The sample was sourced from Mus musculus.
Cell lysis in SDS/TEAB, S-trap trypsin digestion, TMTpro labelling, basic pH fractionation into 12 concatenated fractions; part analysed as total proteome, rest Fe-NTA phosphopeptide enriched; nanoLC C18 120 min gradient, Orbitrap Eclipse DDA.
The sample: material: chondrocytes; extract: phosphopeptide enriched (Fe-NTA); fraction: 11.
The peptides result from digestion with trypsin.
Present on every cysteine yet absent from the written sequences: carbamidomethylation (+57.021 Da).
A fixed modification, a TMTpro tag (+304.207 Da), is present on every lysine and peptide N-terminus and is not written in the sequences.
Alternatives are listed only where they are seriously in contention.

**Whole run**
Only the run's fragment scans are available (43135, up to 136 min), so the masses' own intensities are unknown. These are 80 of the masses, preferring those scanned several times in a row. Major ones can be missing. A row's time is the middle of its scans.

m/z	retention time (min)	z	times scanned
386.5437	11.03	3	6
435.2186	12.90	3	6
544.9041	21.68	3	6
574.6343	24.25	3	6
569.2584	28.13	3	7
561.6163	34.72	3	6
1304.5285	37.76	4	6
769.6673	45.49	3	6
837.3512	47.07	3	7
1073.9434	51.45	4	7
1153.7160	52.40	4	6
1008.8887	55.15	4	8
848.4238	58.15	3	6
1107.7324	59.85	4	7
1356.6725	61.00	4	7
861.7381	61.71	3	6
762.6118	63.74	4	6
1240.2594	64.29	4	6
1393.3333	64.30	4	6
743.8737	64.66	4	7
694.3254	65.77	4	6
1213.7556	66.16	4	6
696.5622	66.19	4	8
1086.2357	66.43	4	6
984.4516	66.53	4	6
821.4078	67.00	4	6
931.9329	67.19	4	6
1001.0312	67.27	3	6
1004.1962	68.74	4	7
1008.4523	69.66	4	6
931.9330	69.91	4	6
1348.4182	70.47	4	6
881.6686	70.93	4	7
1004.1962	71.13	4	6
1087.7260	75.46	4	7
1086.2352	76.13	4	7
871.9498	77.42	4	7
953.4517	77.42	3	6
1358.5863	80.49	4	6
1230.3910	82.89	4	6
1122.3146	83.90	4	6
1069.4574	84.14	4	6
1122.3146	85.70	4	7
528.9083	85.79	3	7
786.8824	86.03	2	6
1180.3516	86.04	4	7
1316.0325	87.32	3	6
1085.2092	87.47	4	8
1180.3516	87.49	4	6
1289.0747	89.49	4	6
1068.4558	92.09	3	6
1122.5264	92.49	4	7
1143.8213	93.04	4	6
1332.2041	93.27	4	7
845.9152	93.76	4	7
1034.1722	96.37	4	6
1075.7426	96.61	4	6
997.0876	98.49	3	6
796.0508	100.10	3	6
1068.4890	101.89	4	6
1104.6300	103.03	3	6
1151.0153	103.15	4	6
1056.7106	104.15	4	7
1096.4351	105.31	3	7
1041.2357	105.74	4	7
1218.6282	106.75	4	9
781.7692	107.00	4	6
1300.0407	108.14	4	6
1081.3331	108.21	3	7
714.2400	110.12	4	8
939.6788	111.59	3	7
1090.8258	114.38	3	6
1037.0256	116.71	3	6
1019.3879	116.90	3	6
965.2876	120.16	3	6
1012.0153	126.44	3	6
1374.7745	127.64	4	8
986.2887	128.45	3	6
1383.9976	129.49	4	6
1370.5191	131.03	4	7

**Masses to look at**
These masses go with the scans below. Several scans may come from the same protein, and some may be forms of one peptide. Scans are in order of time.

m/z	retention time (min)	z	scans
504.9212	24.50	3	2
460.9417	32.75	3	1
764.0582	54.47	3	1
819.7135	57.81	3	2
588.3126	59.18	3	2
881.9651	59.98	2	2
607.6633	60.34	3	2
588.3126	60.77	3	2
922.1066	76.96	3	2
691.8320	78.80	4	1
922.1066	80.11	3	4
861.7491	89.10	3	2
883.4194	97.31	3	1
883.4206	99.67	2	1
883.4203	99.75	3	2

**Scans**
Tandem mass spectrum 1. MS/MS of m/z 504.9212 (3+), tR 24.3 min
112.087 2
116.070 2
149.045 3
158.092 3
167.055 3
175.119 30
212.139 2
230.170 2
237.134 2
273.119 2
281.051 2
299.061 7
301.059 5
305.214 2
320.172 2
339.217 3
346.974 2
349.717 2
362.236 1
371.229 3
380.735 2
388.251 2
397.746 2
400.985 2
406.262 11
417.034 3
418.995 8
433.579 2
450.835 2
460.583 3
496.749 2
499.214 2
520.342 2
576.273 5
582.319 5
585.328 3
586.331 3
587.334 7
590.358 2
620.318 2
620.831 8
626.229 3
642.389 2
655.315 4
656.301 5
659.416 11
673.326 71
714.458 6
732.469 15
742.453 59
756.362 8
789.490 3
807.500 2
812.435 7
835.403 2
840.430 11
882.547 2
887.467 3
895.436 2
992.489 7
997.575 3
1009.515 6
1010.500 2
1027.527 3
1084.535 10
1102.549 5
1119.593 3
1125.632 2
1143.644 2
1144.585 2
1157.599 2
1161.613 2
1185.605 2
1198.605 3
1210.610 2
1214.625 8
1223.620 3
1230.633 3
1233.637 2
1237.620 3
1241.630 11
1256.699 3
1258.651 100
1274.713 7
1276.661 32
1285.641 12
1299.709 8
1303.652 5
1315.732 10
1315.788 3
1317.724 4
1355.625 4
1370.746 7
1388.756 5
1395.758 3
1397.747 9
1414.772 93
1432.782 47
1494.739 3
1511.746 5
Marked peaks:
m/z 175.119: y1 +R
m/z 576.273: y5
m/z 673.326: y6 +P
m/z 406.262: b1 +T
m/z 659.416: b3 +PR
m/z 840.430: b4 +T[+79.9663]
m/z 1223.620: b8
m/z 158.092: y1-NH3
m/z 273.119: y2-NH3
m/z 655.315: y6-H2O
m/z 656.301: y6-NH3
m/z 756.362: y7-H3PO4
m/z 1009.515: y9-H3PO4
m/z 642.389: b3-NH3
m/z 742.453: b4-H3PO4
m/z 997.575: b7-H3PO4
m/z 1125.632: b8-H3PO4
m/z 620.831: b9-H3PO4++
m/z 812.435: a4
m/z 499.214: internal PASQD
m/z 112.087: R-NH3 immonium
m/z 305.214: tag ion
Putative IDs:
  TPRT[+79.9663]PASQDR (very strong)

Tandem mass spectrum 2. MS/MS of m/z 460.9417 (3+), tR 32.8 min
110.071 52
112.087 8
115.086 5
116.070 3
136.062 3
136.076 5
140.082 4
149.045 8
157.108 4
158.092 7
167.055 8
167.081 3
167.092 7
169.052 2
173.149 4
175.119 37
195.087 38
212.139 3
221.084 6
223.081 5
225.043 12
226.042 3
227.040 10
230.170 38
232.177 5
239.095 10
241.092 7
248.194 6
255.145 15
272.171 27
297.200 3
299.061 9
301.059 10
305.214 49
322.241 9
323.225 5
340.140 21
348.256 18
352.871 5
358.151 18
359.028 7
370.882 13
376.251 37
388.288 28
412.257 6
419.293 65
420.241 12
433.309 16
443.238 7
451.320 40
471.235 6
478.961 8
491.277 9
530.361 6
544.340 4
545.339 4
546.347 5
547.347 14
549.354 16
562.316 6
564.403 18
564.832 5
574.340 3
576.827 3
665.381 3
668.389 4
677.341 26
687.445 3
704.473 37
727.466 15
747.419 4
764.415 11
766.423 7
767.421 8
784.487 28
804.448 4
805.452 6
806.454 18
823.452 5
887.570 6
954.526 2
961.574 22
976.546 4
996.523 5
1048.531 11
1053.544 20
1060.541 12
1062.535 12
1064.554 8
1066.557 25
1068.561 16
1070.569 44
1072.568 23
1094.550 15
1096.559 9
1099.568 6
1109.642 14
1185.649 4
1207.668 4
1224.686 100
Marked peaks:
m/z 175.119: y1 +R
m/z 272.171: y2 +P
m/z 704.473: y3 +K
m/z 961.574: y6 +AAD
m/z 420.241: b1 +D
m/z 491.277: b2 +A
m/z 562.316: b3 +A
m/z 677.341: b4 +D
m/z 1109.642: b5 +K
m/z 157.108: y1-H2O
m/z 158.092: y1-NH3
m/z 255.145: y2-NH3
m/z 687.445: y3-NH3
m/z 112.087: R-NH3 immonium
m/z 305.214: tag ion
Putative IDs:
  DAADKPR (very strong)

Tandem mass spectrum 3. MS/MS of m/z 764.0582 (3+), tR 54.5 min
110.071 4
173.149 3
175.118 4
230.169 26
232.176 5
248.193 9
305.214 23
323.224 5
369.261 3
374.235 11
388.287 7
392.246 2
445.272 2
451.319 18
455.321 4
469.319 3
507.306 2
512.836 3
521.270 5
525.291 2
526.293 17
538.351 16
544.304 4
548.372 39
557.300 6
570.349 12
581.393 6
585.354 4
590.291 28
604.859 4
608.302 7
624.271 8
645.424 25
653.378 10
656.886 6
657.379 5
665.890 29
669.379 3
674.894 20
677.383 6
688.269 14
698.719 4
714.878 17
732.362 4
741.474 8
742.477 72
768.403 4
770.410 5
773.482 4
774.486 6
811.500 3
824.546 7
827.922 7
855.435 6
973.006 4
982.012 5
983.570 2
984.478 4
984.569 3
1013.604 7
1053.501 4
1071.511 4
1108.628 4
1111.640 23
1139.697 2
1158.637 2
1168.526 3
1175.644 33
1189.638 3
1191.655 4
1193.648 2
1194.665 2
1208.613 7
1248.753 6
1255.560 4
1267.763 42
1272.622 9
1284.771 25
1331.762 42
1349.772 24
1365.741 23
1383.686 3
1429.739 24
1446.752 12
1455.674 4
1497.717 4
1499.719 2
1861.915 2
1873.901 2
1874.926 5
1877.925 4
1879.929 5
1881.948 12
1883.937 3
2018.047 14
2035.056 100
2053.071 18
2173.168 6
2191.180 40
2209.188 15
Marked peaks:
m/z 451.319: y1 +K
m/z 538.351: y2 +S
m/z 653.378: y3 +D
m/z 768.403: y4 +D
m/z 855.435: y5 +S
m/z 984.478: y6 +E
m/z 369.261: b1++ +K
m/z 824.546: b2 +S
m/z 469.319: b3++ +L
m/z 512.836: b4++ +S
m/z 1139.697: b5 +D
m/z 570.349: b5++
m/z 1053.501: y7-H3PO4
m/z 1168.526: y8-H3PO4
m/z 1255.560: y9-H3PO4
m/z 1455.674: y11-H3PO4
m/z 604.859: b6-H3PO4++
m/z 669.379: b7-H3PO4++
m/z 770.410: b9-H3PO4++
m/z 827.922: b10-H3PO4++
m/z 305.214: tag ion
Putative IDs:
  KSLSDS[+79.9663]ESDDSK (strong)

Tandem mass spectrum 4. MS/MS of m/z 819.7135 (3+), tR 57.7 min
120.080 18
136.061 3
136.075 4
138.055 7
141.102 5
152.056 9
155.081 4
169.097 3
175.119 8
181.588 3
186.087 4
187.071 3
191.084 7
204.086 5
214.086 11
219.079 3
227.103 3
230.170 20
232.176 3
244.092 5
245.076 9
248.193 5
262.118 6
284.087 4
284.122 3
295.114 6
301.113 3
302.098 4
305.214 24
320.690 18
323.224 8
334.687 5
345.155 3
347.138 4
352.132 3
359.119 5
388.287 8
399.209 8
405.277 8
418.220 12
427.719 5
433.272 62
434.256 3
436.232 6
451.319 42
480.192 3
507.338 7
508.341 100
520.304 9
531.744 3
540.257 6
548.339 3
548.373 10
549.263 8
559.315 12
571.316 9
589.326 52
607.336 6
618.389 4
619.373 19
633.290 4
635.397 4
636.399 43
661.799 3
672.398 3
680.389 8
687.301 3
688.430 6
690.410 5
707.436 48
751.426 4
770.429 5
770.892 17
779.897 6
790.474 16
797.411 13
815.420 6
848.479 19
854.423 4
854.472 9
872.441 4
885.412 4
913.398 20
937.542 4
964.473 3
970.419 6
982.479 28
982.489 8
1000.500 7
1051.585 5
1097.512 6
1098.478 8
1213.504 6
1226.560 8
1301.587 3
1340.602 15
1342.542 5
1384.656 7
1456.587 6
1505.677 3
Marked peaks:
m/z 451.319: y1 +K
m/z 508.341: y2 +G
m/z 636.399: y3 +Q
m/z 707.436: y4 +A
m/z 854.472: y5 +M[+15.9949]
m/z 433.272: b1 +Q
m/z 520.304: b2 +S
m/z 687.301: b3 +S[+79.9663]
m/z 913.398: b5 +PE
m/z 970.419: b6 +G
m/z 1098.478: b7 +Q
m/z 1213.504: b8 +D
m/z 1342.542: b9 +E
m/z 1456.587: b11 +GG
m/z 618.389: y3-H2O
m/z 619.373: y3-NH3
m/z 690.410: y4-NH3
m/z 790.474: y5-CH4SO
m/z 937.542: y6-CH4SO
m/z 1051.585: y8-CH4SO
m/z 589.326: b3-H3PO4
m/z 815.420: b5-H3PO4
m/z 872.441: b6-H3PO4
m/z 1000.500: b7-H3PO4
m/z 1301.587: b10-H3PO4
m/z 1505.677: b12-H3PO4
m/z 405.277: a1
m/z 186.087: internal GQ
m/z 187.071: internal EG
m/z 191.084: internal M[+15.9949]A-CO
m/z 219.079: internal M[+15.9949]A
m/z 227.103: internal PE
m/z 244.092: internal QD
m/z 245.076: internal DE
m/z 262.118: internal GGF
m/z 284.087: internal DEG-H2O
m/z 284.122: internal PEG
m/z 301.113: internal GQD
m/z 302.098: internal DEG
m/z 347.138: internal M[+15.9949]AQ
m/z 352.132: internal GFM[+15.9949]
m/z 359.119: internal DEGG
m/z 120.080: F immonium
m/z 305.214: tag ion
Putative IDs:
  QSS[+79.9663]PEGQDEGGFM[+15.9949]AQGK (very strong)

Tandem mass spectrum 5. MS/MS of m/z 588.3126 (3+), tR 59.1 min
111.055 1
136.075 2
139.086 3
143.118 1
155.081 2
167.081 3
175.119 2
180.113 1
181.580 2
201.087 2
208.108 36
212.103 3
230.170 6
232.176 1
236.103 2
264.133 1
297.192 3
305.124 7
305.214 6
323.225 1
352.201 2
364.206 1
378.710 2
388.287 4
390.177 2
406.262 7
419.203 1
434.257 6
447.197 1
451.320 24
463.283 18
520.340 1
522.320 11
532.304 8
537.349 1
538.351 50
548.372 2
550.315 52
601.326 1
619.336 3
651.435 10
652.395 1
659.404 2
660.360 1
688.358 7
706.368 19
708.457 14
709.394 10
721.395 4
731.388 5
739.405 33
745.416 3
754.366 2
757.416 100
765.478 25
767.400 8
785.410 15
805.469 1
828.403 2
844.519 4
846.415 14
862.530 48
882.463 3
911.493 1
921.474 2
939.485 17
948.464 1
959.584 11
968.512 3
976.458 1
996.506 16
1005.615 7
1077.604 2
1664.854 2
Marked peaks:
m/z 451.320: y1 +K
m/z 538.351: y2 +S
m/z 651.435: y3 +L
m/z 708.457: y4 +G
m/z 765.478: y5 +G
m/z 862.530: y6 +P
m/z 959.584: y7 +P
m/z 406.262: b1 +T
m/z 463.283: b2 +G
m/z 550.315: b3 +S
m/z 520.340: y2-H2O
m/z 844.519: y6-H2O
m/z 532.304: b3-H2O
m/z 619.336: b4-H2O
m/z 706.368: b5-H3PO4
m/z 522.320: a3
m/z 155.081: internal PG
m/z 212.103: internal PGG
m/z 305.214: tag ion
Putative IDs:
  TGSSS[+79.9663]PPGGLSK (strong)
  TGSS[+79.9663]SPPGGLSK (very weak)
The site of the modification is ambiguous.

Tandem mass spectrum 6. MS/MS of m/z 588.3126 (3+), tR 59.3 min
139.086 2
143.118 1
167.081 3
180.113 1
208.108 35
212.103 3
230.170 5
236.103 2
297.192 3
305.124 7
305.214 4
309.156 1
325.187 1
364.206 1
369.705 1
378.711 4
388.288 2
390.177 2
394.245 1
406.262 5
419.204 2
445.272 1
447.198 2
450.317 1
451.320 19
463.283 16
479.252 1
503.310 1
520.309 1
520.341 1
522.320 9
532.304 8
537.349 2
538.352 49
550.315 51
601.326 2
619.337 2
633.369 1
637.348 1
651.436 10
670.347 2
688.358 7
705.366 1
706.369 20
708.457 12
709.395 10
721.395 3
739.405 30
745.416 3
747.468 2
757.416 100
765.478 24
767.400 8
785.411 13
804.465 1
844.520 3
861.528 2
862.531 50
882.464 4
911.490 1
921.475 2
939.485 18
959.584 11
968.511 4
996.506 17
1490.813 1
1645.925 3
The same precursor as scan 5 and at about the same time. Recurring here: that scan's b3, y1, y2, y3, y4, y5, y6 and y7.
Marked peaks:
m/z 451.320: y1 +K
m/z 538.352: y2 +S
m/z 651.436: y3 +L
m/z 708.457: y4 +G
m/z 765.478: y5 +G
m/z 862.531: y6 +P
m/z 959.584: y7 +P
m/z 406.262: b1 +T
m/z 463.283: b2 +G
m/z 550.315: b3 +S
m/z 637.348: b4 +S
m/z 520.341: y2-H2O
m/z 747.468: y5-H2O
m/z 844.520: y6-H2O
m/z 445.272: b2-H2O
m/z 532.304: b3-H2O
m/z 619.337: b4-H2O
m/z 706.369: b5-H3PO4
m/z 522.320: a3
m/z 212.103: internal PGG
m/z 309.156: internal PPGG
m/z 325.187: internal PGGL
m/z 305.214: tag ion
Putative IDs:
  TGSSS[+79.9663]PPGGLSK (very strong)

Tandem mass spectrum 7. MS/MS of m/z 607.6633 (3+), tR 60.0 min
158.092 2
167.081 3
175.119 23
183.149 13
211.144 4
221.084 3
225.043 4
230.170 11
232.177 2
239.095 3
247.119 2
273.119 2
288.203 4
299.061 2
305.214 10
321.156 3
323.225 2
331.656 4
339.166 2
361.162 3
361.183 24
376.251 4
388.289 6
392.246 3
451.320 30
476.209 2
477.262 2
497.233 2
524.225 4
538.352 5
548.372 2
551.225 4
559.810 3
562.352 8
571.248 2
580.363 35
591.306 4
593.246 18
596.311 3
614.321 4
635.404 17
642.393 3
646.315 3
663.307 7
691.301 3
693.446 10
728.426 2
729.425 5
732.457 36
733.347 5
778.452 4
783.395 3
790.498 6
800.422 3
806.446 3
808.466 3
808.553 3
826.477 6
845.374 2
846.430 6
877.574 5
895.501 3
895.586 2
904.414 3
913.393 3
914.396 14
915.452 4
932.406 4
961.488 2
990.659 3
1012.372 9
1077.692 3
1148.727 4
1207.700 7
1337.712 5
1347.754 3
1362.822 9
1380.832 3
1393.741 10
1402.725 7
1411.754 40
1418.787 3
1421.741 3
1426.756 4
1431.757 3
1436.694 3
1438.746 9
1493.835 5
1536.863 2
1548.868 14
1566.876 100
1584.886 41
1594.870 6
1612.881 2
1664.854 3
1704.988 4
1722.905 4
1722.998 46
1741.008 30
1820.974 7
Marked peaks:
m/z 175.119: y1 +R
m/z 361.183: y3 +AD
m/z 476.209: y4 +D
m/z 646.315: y6 +AV
m/z 733.347: y7 +S
m/z 846.430: y8 +L
m/z 376.251: b1 +A
m/z 808.553: b2 +K
m/z 158.092: y1-NH3
m/z 273.119: y2-NH3
m/z 915.452: y9-H3PO4
m/z 1347.754: y10-H3PO4
m/z 877.574: b3-H3PO4
m/z 990.659: b4-H3PO4
m/z 1077.692: b5-H3PO4
m/z 1148.727: b6-H3PO4
m/z 1362.822: b8-H3PO4
m/z 1820.974: parent
m/z 305.214: tag ion
Putative IDs:
  AKS[+79.9663]LSAVDADR (strong)

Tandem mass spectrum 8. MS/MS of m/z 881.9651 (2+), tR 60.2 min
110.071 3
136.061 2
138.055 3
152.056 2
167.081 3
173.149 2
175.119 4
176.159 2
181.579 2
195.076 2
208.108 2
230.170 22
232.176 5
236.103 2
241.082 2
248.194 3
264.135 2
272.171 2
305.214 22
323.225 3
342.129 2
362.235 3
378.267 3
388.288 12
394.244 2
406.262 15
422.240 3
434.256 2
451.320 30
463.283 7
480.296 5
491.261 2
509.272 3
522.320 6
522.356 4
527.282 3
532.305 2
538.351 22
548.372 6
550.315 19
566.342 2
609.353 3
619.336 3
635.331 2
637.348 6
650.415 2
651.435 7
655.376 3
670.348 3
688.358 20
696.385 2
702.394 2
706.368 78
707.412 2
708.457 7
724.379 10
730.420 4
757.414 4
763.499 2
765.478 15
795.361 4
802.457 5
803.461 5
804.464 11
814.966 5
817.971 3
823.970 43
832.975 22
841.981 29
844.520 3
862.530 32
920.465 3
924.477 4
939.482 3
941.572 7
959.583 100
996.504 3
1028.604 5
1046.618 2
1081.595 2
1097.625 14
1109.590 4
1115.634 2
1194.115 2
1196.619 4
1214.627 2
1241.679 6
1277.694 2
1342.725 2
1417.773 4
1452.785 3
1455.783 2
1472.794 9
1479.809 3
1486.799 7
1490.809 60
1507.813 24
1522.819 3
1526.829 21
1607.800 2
Same neutral mass as scan 5, in a different charge state. The peaks in common include scan 5's b3, y1, y2, y3, y4, y5, y6 and y7.
Marked peaks:
m/z 451.320: y1 +K
m/z 538.351: y2 +S
m/z 651.435: y3 +L
m/z 708.457: y4 +G
m/z 765.478: y5 +G
m/z 862.530: y6 +P
m/z 959.583: y7 +P
m/z 480.296: y7++
m/z 406.262: b1 +T
m/z 463.283: b2 +G
m/z 550.315: b3 +S
m/z 637.348: b4 +S
m/z 844.520: y6-H2O
m/z 941.572: y7-H2O
m/z 1028.604: y8-H3PO4
m/z 1115.634: y9-H3PO4
m/z 532.305: b3-H2O
m/z 619.336: b4-H2O
m/z 706.368: b5-H3PO4
m/z 1214.627: b11-H3PO4
m/z 378.267: a1
m/z 522.320: a3
m/z 609.353: a4
m/z 832.975: parent-H3PO4++
m/z 422.240: internal PPGGL
m/z 509.272: internal PPGGLS
m/z 305.214: tag ion
Putative IDs:
  TGSSS[+79.9663]PPGGLSK (very strong)

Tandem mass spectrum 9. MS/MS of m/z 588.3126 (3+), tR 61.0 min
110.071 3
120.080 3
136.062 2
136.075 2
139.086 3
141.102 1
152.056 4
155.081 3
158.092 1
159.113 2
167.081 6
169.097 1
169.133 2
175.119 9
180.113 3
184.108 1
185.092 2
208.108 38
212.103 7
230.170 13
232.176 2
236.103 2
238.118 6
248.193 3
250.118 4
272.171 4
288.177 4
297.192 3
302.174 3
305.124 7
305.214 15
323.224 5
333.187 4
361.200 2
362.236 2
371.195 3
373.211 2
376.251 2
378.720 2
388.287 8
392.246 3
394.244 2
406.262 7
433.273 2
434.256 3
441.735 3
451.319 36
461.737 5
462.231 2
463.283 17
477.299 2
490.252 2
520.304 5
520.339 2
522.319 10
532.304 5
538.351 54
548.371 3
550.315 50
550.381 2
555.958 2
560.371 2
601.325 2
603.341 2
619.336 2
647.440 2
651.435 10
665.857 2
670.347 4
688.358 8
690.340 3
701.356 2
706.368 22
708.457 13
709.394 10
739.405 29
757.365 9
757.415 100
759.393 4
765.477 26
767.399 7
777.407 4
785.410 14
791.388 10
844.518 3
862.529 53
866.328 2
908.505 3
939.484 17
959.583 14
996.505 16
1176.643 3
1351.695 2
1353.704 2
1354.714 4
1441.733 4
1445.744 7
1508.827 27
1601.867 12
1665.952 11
The same precursor as scan 5, but 2 min later. Shared peaks include scan 5's b3, y1, y2, y3, y4, y5, y6 and y7.
Marked peaks:
m/z 451.319: y1 +K
m/z 538.351: y2 +S
m/z 651.435: y3 +L
m/z 708.457: y4 +G
m/z 765.477: y5 +G
m/z 862.529: y6 +P
m/z 959.583: y7 +P
m/z 406.262: b1 +T
m/z 463.283: b2 +G
m/z 550.315: b3 +S
m/z 520.339: y2-H2O
m/z 844.518: y6-H2O
m/z 532.304: b3-H2O
m/z 619.336: b4-H2O
m/z 706.368: b5-H3PO4
m/z 522.319: a3
m/z 212.103: internal PGG
m/z 305.214: tag ion
Putative IDs:
  TGSSS[+79.9663]PPGGLSK (strong)
  TGSS[+79.9663]SPPGGLSK (very weak)
The site of the modification is ambiguous.

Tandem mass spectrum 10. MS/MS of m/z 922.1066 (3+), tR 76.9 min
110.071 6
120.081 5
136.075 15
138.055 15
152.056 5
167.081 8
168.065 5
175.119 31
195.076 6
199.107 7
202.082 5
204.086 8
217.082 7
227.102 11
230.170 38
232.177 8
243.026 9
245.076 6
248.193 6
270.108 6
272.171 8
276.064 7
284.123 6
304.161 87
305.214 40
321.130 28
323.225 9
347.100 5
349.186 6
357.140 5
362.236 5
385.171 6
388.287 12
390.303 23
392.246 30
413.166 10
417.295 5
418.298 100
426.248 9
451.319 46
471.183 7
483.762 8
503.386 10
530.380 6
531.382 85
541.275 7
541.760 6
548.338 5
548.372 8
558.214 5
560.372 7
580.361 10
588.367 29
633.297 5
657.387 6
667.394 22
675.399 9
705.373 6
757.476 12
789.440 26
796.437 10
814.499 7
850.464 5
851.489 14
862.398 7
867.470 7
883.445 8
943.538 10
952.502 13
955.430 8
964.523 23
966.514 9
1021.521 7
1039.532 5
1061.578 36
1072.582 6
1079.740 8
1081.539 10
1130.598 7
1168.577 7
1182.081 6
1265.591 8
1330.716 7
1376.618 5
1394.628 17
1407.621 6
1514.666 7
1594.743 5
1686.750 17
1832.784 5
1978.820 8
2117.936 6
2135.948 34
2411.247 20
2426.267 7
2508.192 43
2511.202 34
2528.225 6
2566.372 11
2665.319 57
Marked peaks:
m/z 175.119: y1 +R
m/z 304.161: y2 +E
m/z 851.489: y4 +KD
m/z 426.248: y4++
m/z 966.514: y5 +D
m/z 483.762: y5++
m/z 1081.539: y6 +D
m/z 541.275: y6++
m/z 418.298: b1 +L
m/z 531.382: b2 +L
m/z 757.476: b4 +PE
m/z 814.499: b5 +G
m/z 943.538: b6 +E
m/z 1072.582: b7 +E
m/z 1265.591: y8-H3PO4
m/z 633.297: y8-H3PO4++
m/z 1394.628: y9-H3PO4
m/z 1594.743: y11-H3PO4
m/z 862.398: y12-H3PO4++
m/z 955.430: y14-H3PO4++
m/z 2135.948: y16-H3PO4
m/z 1182.081: b16-H3PO4++
m/z 390.303: a1
m/z 503.386: a2
m/z 284.123: internal PEG
m/z 413.166: internal PEGE
m/z 305.214: tag ion
Putative IDs:
  LLPEGEETVES[+79.9663]DDDKDER (very strong)

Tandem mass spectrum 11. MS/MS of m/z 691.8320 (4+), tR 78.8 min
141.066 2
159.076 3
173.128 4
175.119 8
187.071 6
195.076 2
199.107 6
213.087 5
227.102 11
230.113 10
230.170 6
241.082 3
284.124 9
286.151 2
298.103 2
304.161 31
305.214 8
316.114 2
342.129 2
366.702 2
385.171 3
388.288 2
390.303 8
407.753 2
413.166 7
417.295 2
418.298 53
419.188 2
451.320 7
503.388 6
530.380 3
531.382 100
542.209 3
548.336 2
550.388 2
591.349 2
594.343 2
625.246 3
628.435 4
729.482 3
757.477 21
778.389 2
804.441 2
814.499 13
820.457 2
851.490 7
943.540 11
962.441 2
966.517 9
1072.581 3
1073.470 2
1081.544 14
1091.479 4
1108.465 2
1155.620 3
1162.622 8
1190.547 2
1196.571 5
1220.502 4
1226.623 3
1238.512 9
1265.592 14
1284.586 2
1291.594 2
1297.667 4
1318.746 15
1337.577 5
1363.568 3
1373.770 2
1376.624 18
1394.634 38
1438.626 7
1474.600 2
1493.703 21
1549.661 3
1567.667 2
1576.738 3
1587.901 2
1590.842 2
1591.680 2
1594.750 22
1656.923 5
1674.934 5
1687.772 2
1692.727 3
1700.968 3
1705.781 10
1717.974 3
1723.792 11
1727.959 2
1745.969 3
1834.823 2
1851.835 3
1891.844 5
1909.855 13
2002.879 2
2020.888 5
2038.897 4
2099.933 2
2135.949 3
Same neutral mass as scan 10, in a different charge state, but 2 min later. The peaks in common include scan 10's b5, b6, b7, y1, y2, y4, y5 and y6.
Marked peaks:
m/z 175.119: y1 +R
m/z 304.161: y2 +E
m/z 419.188: y3 +D
m/z 851.490: y4 +K
m/z 966.517: y5 +D
m/z 1081.544: y6 +D
m/z 1196.571: y7 +D
m/z 1363.568: y8 +S[+79.9663]
m/z 1591.680: y10 +VE
m/z 1692.727: y11 +T
m/z 418.298: b1 +L
m/z 531.382: b2 +L
m/z 628.435: b3 +P
m/z 757.477: b4 +E
m/z 814.499: b5 +G
m/z 943.540: b6 +E
m/z 1072.581: b7 +E
m/z 286.151: y2-H2O
m/z 1265.592: y8-H3PO4
m/z 1394.634: y9-H3PO4
m/z 1474.600: y9-H2O
m/z 1493.703: y10-H3PO4
m/z 1594.750: y11-H3PO4
m/z 1723.792: y12-H3PO4
m/z 1909.855: y14-H3PO4
m/z 2038.897: y15-H3PO4
m/z 2135.949: y16-H3PO4
m/z 1108.465: y16-H2O++
m/z 1155.620: b8-H2O
m/z 390.303: a1
m/z 503.388: a2
m/z 729.482: a4
m/z 159.076: internal EG-CO
m/z 187.071: internal EG
m/z 199.107: internal PE-CO
m/z 227.102: internal PE
m/z 284.124: internal PEG
m/z 298.103: internal EGE-H2O
m/z 316.114: internal EGE
m/z 413.166: internal PEGE
m/z 542.209: internal PEGEE
m/z 548.336: internal DK
m/z 778.389: internal DDDK
m/z 305.214: tag ion
Putative IDs:
  LLPEGEETVES[+79.9663]DDDKDER (very strong)

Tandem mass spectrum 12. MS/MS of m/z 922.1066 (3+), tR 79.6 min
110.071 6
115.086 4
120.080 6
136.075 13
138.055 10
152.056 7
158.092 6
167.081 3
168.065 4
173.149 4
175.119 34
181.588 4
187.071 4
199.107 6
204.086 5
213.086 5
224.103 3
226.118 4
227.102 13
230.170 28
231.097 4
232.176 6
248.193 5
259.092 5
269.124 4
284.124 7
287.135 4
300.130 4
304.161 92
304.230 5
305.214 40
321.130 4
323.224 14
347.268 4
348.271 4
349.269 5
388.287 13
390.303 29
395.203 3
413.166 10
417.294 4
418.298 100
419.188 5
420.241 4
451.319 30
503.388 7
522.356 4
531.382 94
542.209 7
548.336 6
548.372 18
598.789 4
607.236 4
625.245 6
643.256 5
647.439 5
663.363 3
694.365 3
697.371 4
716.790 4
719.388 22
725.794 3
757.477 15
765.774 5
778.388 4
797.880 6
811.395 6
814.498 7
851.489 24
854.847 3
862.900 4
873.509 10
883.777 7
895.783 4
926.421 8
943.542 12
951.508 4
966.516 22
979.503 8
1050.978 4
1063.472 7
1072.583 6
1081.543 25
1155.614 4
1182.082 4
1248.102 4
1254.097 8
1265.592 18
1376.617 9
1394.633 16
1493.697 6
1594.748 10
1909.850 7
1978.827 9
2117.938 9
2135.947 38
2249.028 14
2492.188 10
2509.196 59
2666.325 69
Same precursor as scan 10, but 3 min later. Recurring here: scan 10's b5, b6, b7, y1, y2, y4, y5 and y6.
Marked peaks:
m/z 175.119: y1 +R
m/z 304.161: y2 +E
m/z 419.188: y3 +D
m/z 851.489: y4 +K
m/z 966.516: y5 +D
m/z 1081.543: y6 +D
m/z 598.789: y7++ +D
m/z 418.298: b1 +L
m/z 531.382: b2 +L
m/z 757.477: b4 +PE
m/z 814.498: b5 +G
m/z 943.542: b6 +E
m/z 1072.583: b7 +E
m/z 158.092: y1-NH3
m/z 287.135: y2-NH3
m/z 1265.592: y8-H3PO4
m/z 1394.633: y9-H3PO4
m/z 1493.697: y10-H3PO4
m/z 1594.748: y11-H3PO4
m/z 797.880: y11-H3PO4++
m/z 1909.850: y14-H3PO4
m/z 2135.947: y16-H3PO4
m/z 2249.028: y17-H3PO4
m/z 1155.614: b8-H2O
m/z 1182.082: b16-H3PO4++
m/z 390.303: a1
m/z 503.388: a2
m/z 187.071: internal EG
m/z 199.107: internal PE-CO
m/z 213.086: internal ET-H2O
m/z 227.102: internal PE
m/z 231.097: internal ET
m/z 259.092: internal EE
m/z 284.124: internal PEG
m/z 413.166: internal PEGE
m/z 542.209: internal PEGEE
m/z 548.336: internal DK
m/z 643.256: internal PEGEET
m/z 663.363: internal DDK
m/z 778.388: internal DDDK
m/z 305.214: tag ion
Putative IDs:
  LLPEGEETVES[+79.9663]DDDKDER (very strong)

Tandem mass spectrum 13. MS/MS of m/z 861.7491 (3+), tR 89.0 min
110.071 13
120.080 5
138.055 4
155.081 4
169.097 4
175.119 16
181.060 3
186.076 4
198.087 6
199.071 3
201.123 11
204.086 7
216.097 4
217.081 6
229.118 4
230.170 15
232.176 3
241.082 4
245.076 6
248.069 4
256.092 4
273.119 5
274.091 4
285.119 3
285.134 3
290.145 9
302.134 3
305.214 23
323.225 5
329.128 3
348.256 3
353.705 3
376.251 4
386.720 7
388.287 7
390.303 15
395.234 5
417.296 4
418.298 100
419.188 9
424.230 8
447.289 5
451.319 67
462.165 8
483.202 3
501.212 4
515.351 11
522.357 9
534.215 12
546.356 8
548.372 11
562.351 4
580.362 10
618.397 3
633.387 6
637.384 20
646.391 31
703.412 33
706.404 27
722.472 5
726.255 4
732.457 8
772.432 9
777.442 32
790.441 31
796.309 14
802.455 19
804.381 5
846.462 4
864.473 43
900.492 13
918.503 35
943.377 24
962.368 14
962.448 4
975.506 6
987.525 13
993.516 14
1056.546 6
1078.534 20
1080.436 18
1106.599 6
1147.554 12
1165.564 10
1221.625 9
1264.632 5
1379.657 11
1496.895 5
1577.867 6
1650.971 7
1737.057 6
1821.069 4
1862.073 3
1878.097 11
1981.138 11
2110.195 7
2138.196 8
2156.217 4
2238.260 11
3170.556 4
Marked peaks:
m/z 451.319: y1 +K
m/z 580.362: y2 +E
m/z 637.384: y3 +G
m/z 804.381: y4 +S[+79.9663]
m/z 962.448: y6 +SA
m/z 418.298: b1 +L
m/z 515.351: b2 +P
m/z 646.391: b3 +M
m/z 703.412: b4 +G
m/z 790.441: b5 +S
m/z 918.503: b6 +Q
m/z 1078.534: b7 +C
m/z 1165.564: b8 +S
m/z 1264.632: b9 +V
m/z 1379.657: b10 +D
m/z 562.351: y2-H2O
m/z 706.404: y4-H3PO4
m/z 353.705: y4-H3PO4++
m/z 777.442: y5-H3PO4
m/z 864.473: y6-H3PO4
m/z 993.516: y7-H3PO4
m/z 1106.599: y8-H3PO4
m/z 1221.625: y9-H3PO4
m/z 772.432: b5-H2O
m/z 900.492: b6-H2O
m/z 1147.554: b8-H2O
m/z 390.303: a1
m/z 618.397: a3
m/z 198.087: internal SQ-H2O
m/z 199.071: internal ES-H2O
m/z 201.123: internal DL-CO
m/z 216.097: internal SQ
m/z 217.081: internal ES
m/z 229.118: internal DL
m/z 248.069: internal CS
m/z 273.119: internal GSQ
m/z 302.134: internal SVD
m/z 462.165: internal CSVD
m/z 501.212: internal PMGSQ
m/z 305.214: tag ion
Putative IDs:
  LPMGSQCSVDLESAS[+79.9663]GEK (very strong)

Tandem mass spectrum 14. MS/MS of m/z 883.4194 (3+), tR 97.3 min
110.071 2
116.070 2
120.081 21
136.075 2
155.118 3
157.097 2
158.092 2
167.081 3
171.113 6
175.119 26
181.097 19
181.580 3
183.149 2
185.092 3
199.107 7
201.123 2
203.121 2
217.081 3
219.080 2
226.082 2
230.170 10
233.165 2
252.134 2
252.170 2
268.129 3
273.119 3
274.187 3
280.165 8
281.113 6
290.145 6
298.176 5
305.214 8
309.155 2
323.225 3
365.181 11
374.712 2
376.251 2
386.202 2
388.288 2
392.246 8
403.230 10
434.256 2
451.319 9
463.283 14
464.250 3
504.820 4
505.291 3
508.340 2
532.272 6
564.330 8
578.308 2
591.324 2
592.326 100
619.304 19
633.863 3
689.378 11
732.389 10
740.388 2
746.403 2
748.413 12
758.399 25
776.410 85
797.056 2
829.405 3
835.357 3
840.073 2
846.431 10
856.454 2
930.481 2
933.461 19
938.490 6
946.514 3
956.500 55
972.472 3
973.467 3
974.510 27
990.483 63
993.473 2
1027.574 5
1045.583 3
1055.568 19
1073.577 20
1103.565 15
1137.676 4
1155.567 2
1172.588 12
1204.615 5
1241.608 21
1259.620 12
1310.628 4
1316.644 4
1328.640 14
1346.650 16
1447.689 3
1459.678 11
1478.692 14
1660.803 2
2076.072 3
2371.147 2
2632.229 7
Marked peaks:
m/z 175.119: y1 +R
m/z 290.145: y2 +D
m/z 403.230: y3 +L
m/z 532.272: y4 +E
m/z 619.304: y5 +S
m/z 732.389: y6 +L
m/z 846.431: y7 +N
m/z 933.461: y8 +S
m/z 990.483: y9 +G
m/z 1103.565: y10 +L
m/z 392.246: b1 +S
m/z 463.283: b2 +A
m/z 592.326: b3 +E
m/z 689.378: b4 +P
m/z 776.410: b5 +S
m/z 974.510: b7 +PT
m/z 1073.577: b8 +V
m/z 1204.615: b9 +M
m/z 158.092: y1-NH3
m/z 273.119: y2-NH3
m/z 386.202: y3-NH3
m/z 829.405: y7-NH3
m/z 972.472: y9-H2O
m/z 1172.588: y11-H3PO4
m/z 1259.620: y12-H3PO4
m/z 1346.650: y13-H3PO4
m/z 758.399: b5-H2O
m/z 956.500: b7-H2O
m/z 1055.568: b8-H2O
m/z 564.330: a3
m/z 748.413: a5
m/z 946.514: a7
m/z 1045.583: a8
m/z 157.097: internal PS-CO
m/z 167.081: internal PS-H2O
m/z 171.113: internal LG
m/z 181.097: internal PT-H2O
m/z 185.092: internal PS
m/z 199.107: internal PT
m/z 201.123: internal TV
m/z 217.081: internal SE
m/z 219.080: internal MS
m/z 280.165: internal PTV-H2O
m/z 298.176: internal PTV
m/z 305.214: tag ion
m/z 973.467: y9-H2O iso1
Putative IDs:
  SAEPSPTVMSSS[+79.9663]LGSNLSELDR (strong)
  SAEPSPTVMSS[+79.9663]SLGSNLSELDR (very weak)
The site of the modification is ambiguous.

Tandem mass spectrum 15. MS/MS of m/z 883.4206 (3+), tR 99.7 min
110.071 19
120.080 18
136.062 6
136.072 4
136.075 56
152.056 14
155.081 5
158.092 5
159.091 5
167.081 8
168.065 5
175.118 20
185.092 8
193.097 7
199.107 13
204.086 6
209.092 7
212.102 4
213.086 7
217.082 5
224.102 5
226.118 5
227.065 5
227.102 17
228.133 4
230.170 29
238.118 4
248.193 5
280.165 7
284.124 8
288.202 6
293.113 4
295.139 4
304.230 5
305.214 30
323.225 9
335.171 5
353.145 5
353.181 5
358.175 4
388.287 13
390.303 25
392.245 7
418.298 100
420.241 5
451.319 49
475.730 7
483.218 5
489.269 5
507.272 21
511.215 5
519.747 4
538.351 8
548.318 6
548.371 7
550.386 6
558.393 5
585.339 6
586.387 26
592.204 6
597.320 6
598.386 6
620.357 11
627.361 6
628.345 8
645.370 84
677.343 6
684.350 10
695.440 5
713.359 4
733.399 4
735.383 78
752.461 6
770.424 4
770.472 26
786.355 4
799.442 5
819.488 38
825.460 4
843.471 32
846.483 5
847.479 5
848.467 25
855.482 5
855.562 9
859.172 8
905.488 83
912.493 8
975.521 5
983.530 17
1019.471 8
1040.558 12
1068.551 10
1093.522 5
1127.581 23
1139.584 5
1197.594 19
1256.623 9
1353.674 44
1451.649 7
Marked peaks:
m/z 175.118: y1 +R
m/z 288.202: y2 +L
m/z 548.318: y4 +PY
m/z 645.370: y5 +P
m/z 843.471: y7 +PT
m/z 1451.649: y13
m/z 392.245: b1 +S
m/z 507.272: b2 +D
m/z 620.357: b3 +L
m/z 735.383: b4 +D
m/z 848.467: b5 +L
m/z 905.488: b6 +G
m/z 1068.551: b7 +Y
m/z 1197.594: b8 +E
m/z 158.092: y1-NH3
m/z 628.345: y5-NH3
m/z 825.460: y7-H2O
m/z 912.493: y8-H3PO4
m/z 983.530: y9-H3PO4
m/z 1127.581: y11-H3PO4
m/z 1256.623: y12-H3PO4
m/z 1353.674: y13-H3PO4
m/z 677.343: y13-H3PO4++
m/z 1040.558: a7
m/z 199.107: internal PT
m/z 209.092: internal EP-H2O
m/z 227.102: internal EP
m/z 284.124: internal PEG
m/z 293.113: internal YE
m/z 358.175: internal PPY
m/z 136.075: Y immonium
m/z 305.214: tag ion
Putative IDs:
  SDLDLGYEPEGSAS[+79.9663]PTPPYLR (strong)

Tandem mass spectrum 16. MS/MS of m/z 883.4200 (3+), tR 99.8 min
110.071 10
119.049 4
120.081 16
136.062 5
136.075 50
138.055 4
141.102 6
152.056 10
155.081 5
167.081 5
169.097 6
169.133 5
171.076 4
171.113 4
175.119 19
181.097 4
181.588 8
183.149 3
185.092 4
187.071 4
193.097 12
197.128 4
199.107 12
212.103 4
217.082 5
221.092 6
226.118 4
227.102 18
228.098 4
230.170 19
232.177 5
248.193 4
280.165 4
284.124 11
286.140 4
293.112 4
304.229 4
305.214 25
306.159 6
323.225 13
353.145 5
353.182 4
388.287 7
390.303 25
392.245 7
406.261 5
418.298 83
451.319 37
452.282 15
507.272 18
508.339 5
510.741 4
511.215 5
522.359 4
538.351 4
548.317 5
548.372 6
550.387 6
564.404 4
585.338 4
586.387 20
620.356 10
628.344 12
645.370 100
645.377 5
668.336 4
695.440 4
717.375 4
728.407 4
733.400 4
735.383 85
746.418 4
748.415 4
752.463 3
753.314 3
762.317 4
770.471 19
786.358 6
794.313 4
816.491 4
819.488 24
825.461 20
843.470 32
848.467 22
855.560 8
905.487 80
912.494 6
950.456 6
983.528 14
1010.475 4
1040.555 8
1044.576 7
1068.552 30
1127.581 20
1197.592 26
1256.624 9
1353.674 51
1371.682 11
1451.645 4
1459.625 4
Same precursor as scan 15 and at about the same time. Shared peaks include that scan's b6, b7, b8, y1, y4, y5, y7 and y13.
Marked peaks:
m/z 175.119: y1 +R
m/z 548.317: y4 +PYL
m/z 645.370: y5 +P
m/z 746.418: y6 +T
m/z 843.470: y7 +P
m/z 1010.475: y8 +S[+79.9663]
m/z 1451.645: y13
m/z 392.245: b1 +S
m/z 507.272: b2 +D
m/z 620.356: b3 +L
m/z 735.383: b4 +D
m/z 848.467: b5 +L
m/z 905.487: b6 +G
m/z 1068.552: b7 +Y
m/z 1197.592: b8 +E
m/z 628.344: y5-NH3
m/z 728.407: y6-H2O
m/z 825.461: y7-H2O
m/z 912.494: y8-H3PO4
m/z 983.528: y9-H3PO4
m/z 1127.581: y11-H3PO4
m/z 1256.624: y12-H3PO4
m/z 1353.674: y13-H3PO4
m/z 717.375: b4-H2O
m/z 1040.555: a7
m/z 171.113: internal LG
m/z 181.097: internal PT-H2O
m/z 187.071: internal EG
m/z 193.097: internal GY-CO
m/z 199.107: internal PT
m/z 221.092: internal GY
m/z 227.102: internal EP
m/z 284.124: internal PEG
m/z 286.140: internal DLG
m/z 293.112: internal YE
m/z 136.075: Y immonium
m/z 305.214: tag ion
Putative IDs:
  SDLDLGYEPEGSAS[+79.9663]PTPPYLR (very strong)

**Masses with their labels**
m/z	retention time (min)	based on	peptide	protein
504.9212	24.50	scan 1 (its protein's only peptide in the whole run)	TPRT[+79.9663]PASQDR	Cdc5l (rests on one peptide)
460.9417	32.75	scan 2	DAADKPR	Cbx3
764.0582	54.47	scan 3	KSLSDS[+79.9663]ESDDSK	Cbx3
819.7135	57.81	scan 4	QSS[+79.9663]PEGQDEGGFM[+15.9949]AQGK	Pxn
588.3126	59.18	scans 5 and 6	TGSSS[+79.9663]PPGGLSK	Pxn
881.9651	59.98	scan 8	TGSSS[+79.9663]PPGGLSK	Pxn
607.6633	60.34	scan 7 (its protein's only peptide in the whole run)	AKS[+79.9663]LSAVDADR	Fgd6 (rests on one peptide)
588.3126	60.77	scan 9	TGSSS[+79.9663]PPGGLSK (site uncertain)	Pxn
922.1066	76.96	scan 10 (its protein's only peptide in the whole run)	LLPEGEETVES[+79.9663]DDDKDER	UPF0690 protein C1orf52 homolog (Q9CWU4) (rests on one peptide)
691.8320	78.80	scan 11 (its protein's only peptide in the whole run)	LLPEGEETVES[+79.9663]DDDKDER	UPF0690 protein C1orf52 homolog (Q9CWU4) (rests on one peptide)
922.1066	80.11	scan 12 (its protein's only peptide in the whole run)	LLPEGEETVES[+79.9663]DDDKDER	UPF0690 protein C1orf52 homolog (Q9CWU4) (rests on one peptide)
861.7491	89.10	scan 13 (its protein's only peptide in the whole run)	LPMGSQCSVDLESAS[+79.9663]GEK	Tnc (rests on one peptide)
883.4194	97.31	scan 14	SAEPSPTVMSSS[+79.9663]LGSNLSELDR (site uncertain)	Pxn
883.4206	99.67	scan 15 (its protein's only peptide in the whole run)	SDLDLGYEPEGSAS[+79.9663]PTPPYLR	Axin1 (rests on one peptide)
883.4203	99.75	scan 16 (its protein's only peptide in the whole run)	SDLDLGYEPEGSAS[+79.9663]PTPPYLR	Axin1 (rests on one peptide)

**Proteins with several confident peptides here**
- Scans 2 and 3: 2 peptides of Chromobox protein homolog 3 (Cbx3, P23198). These scans cover residues 92-103 and 109-115 of its 183 residues.
- Scans 4, 5, 6, 8, 9 and 14: 3 peptides of Paxillin (Pxn, Q8VI36). These scans cover residues 126-147 and 301-329 of its 591 residues.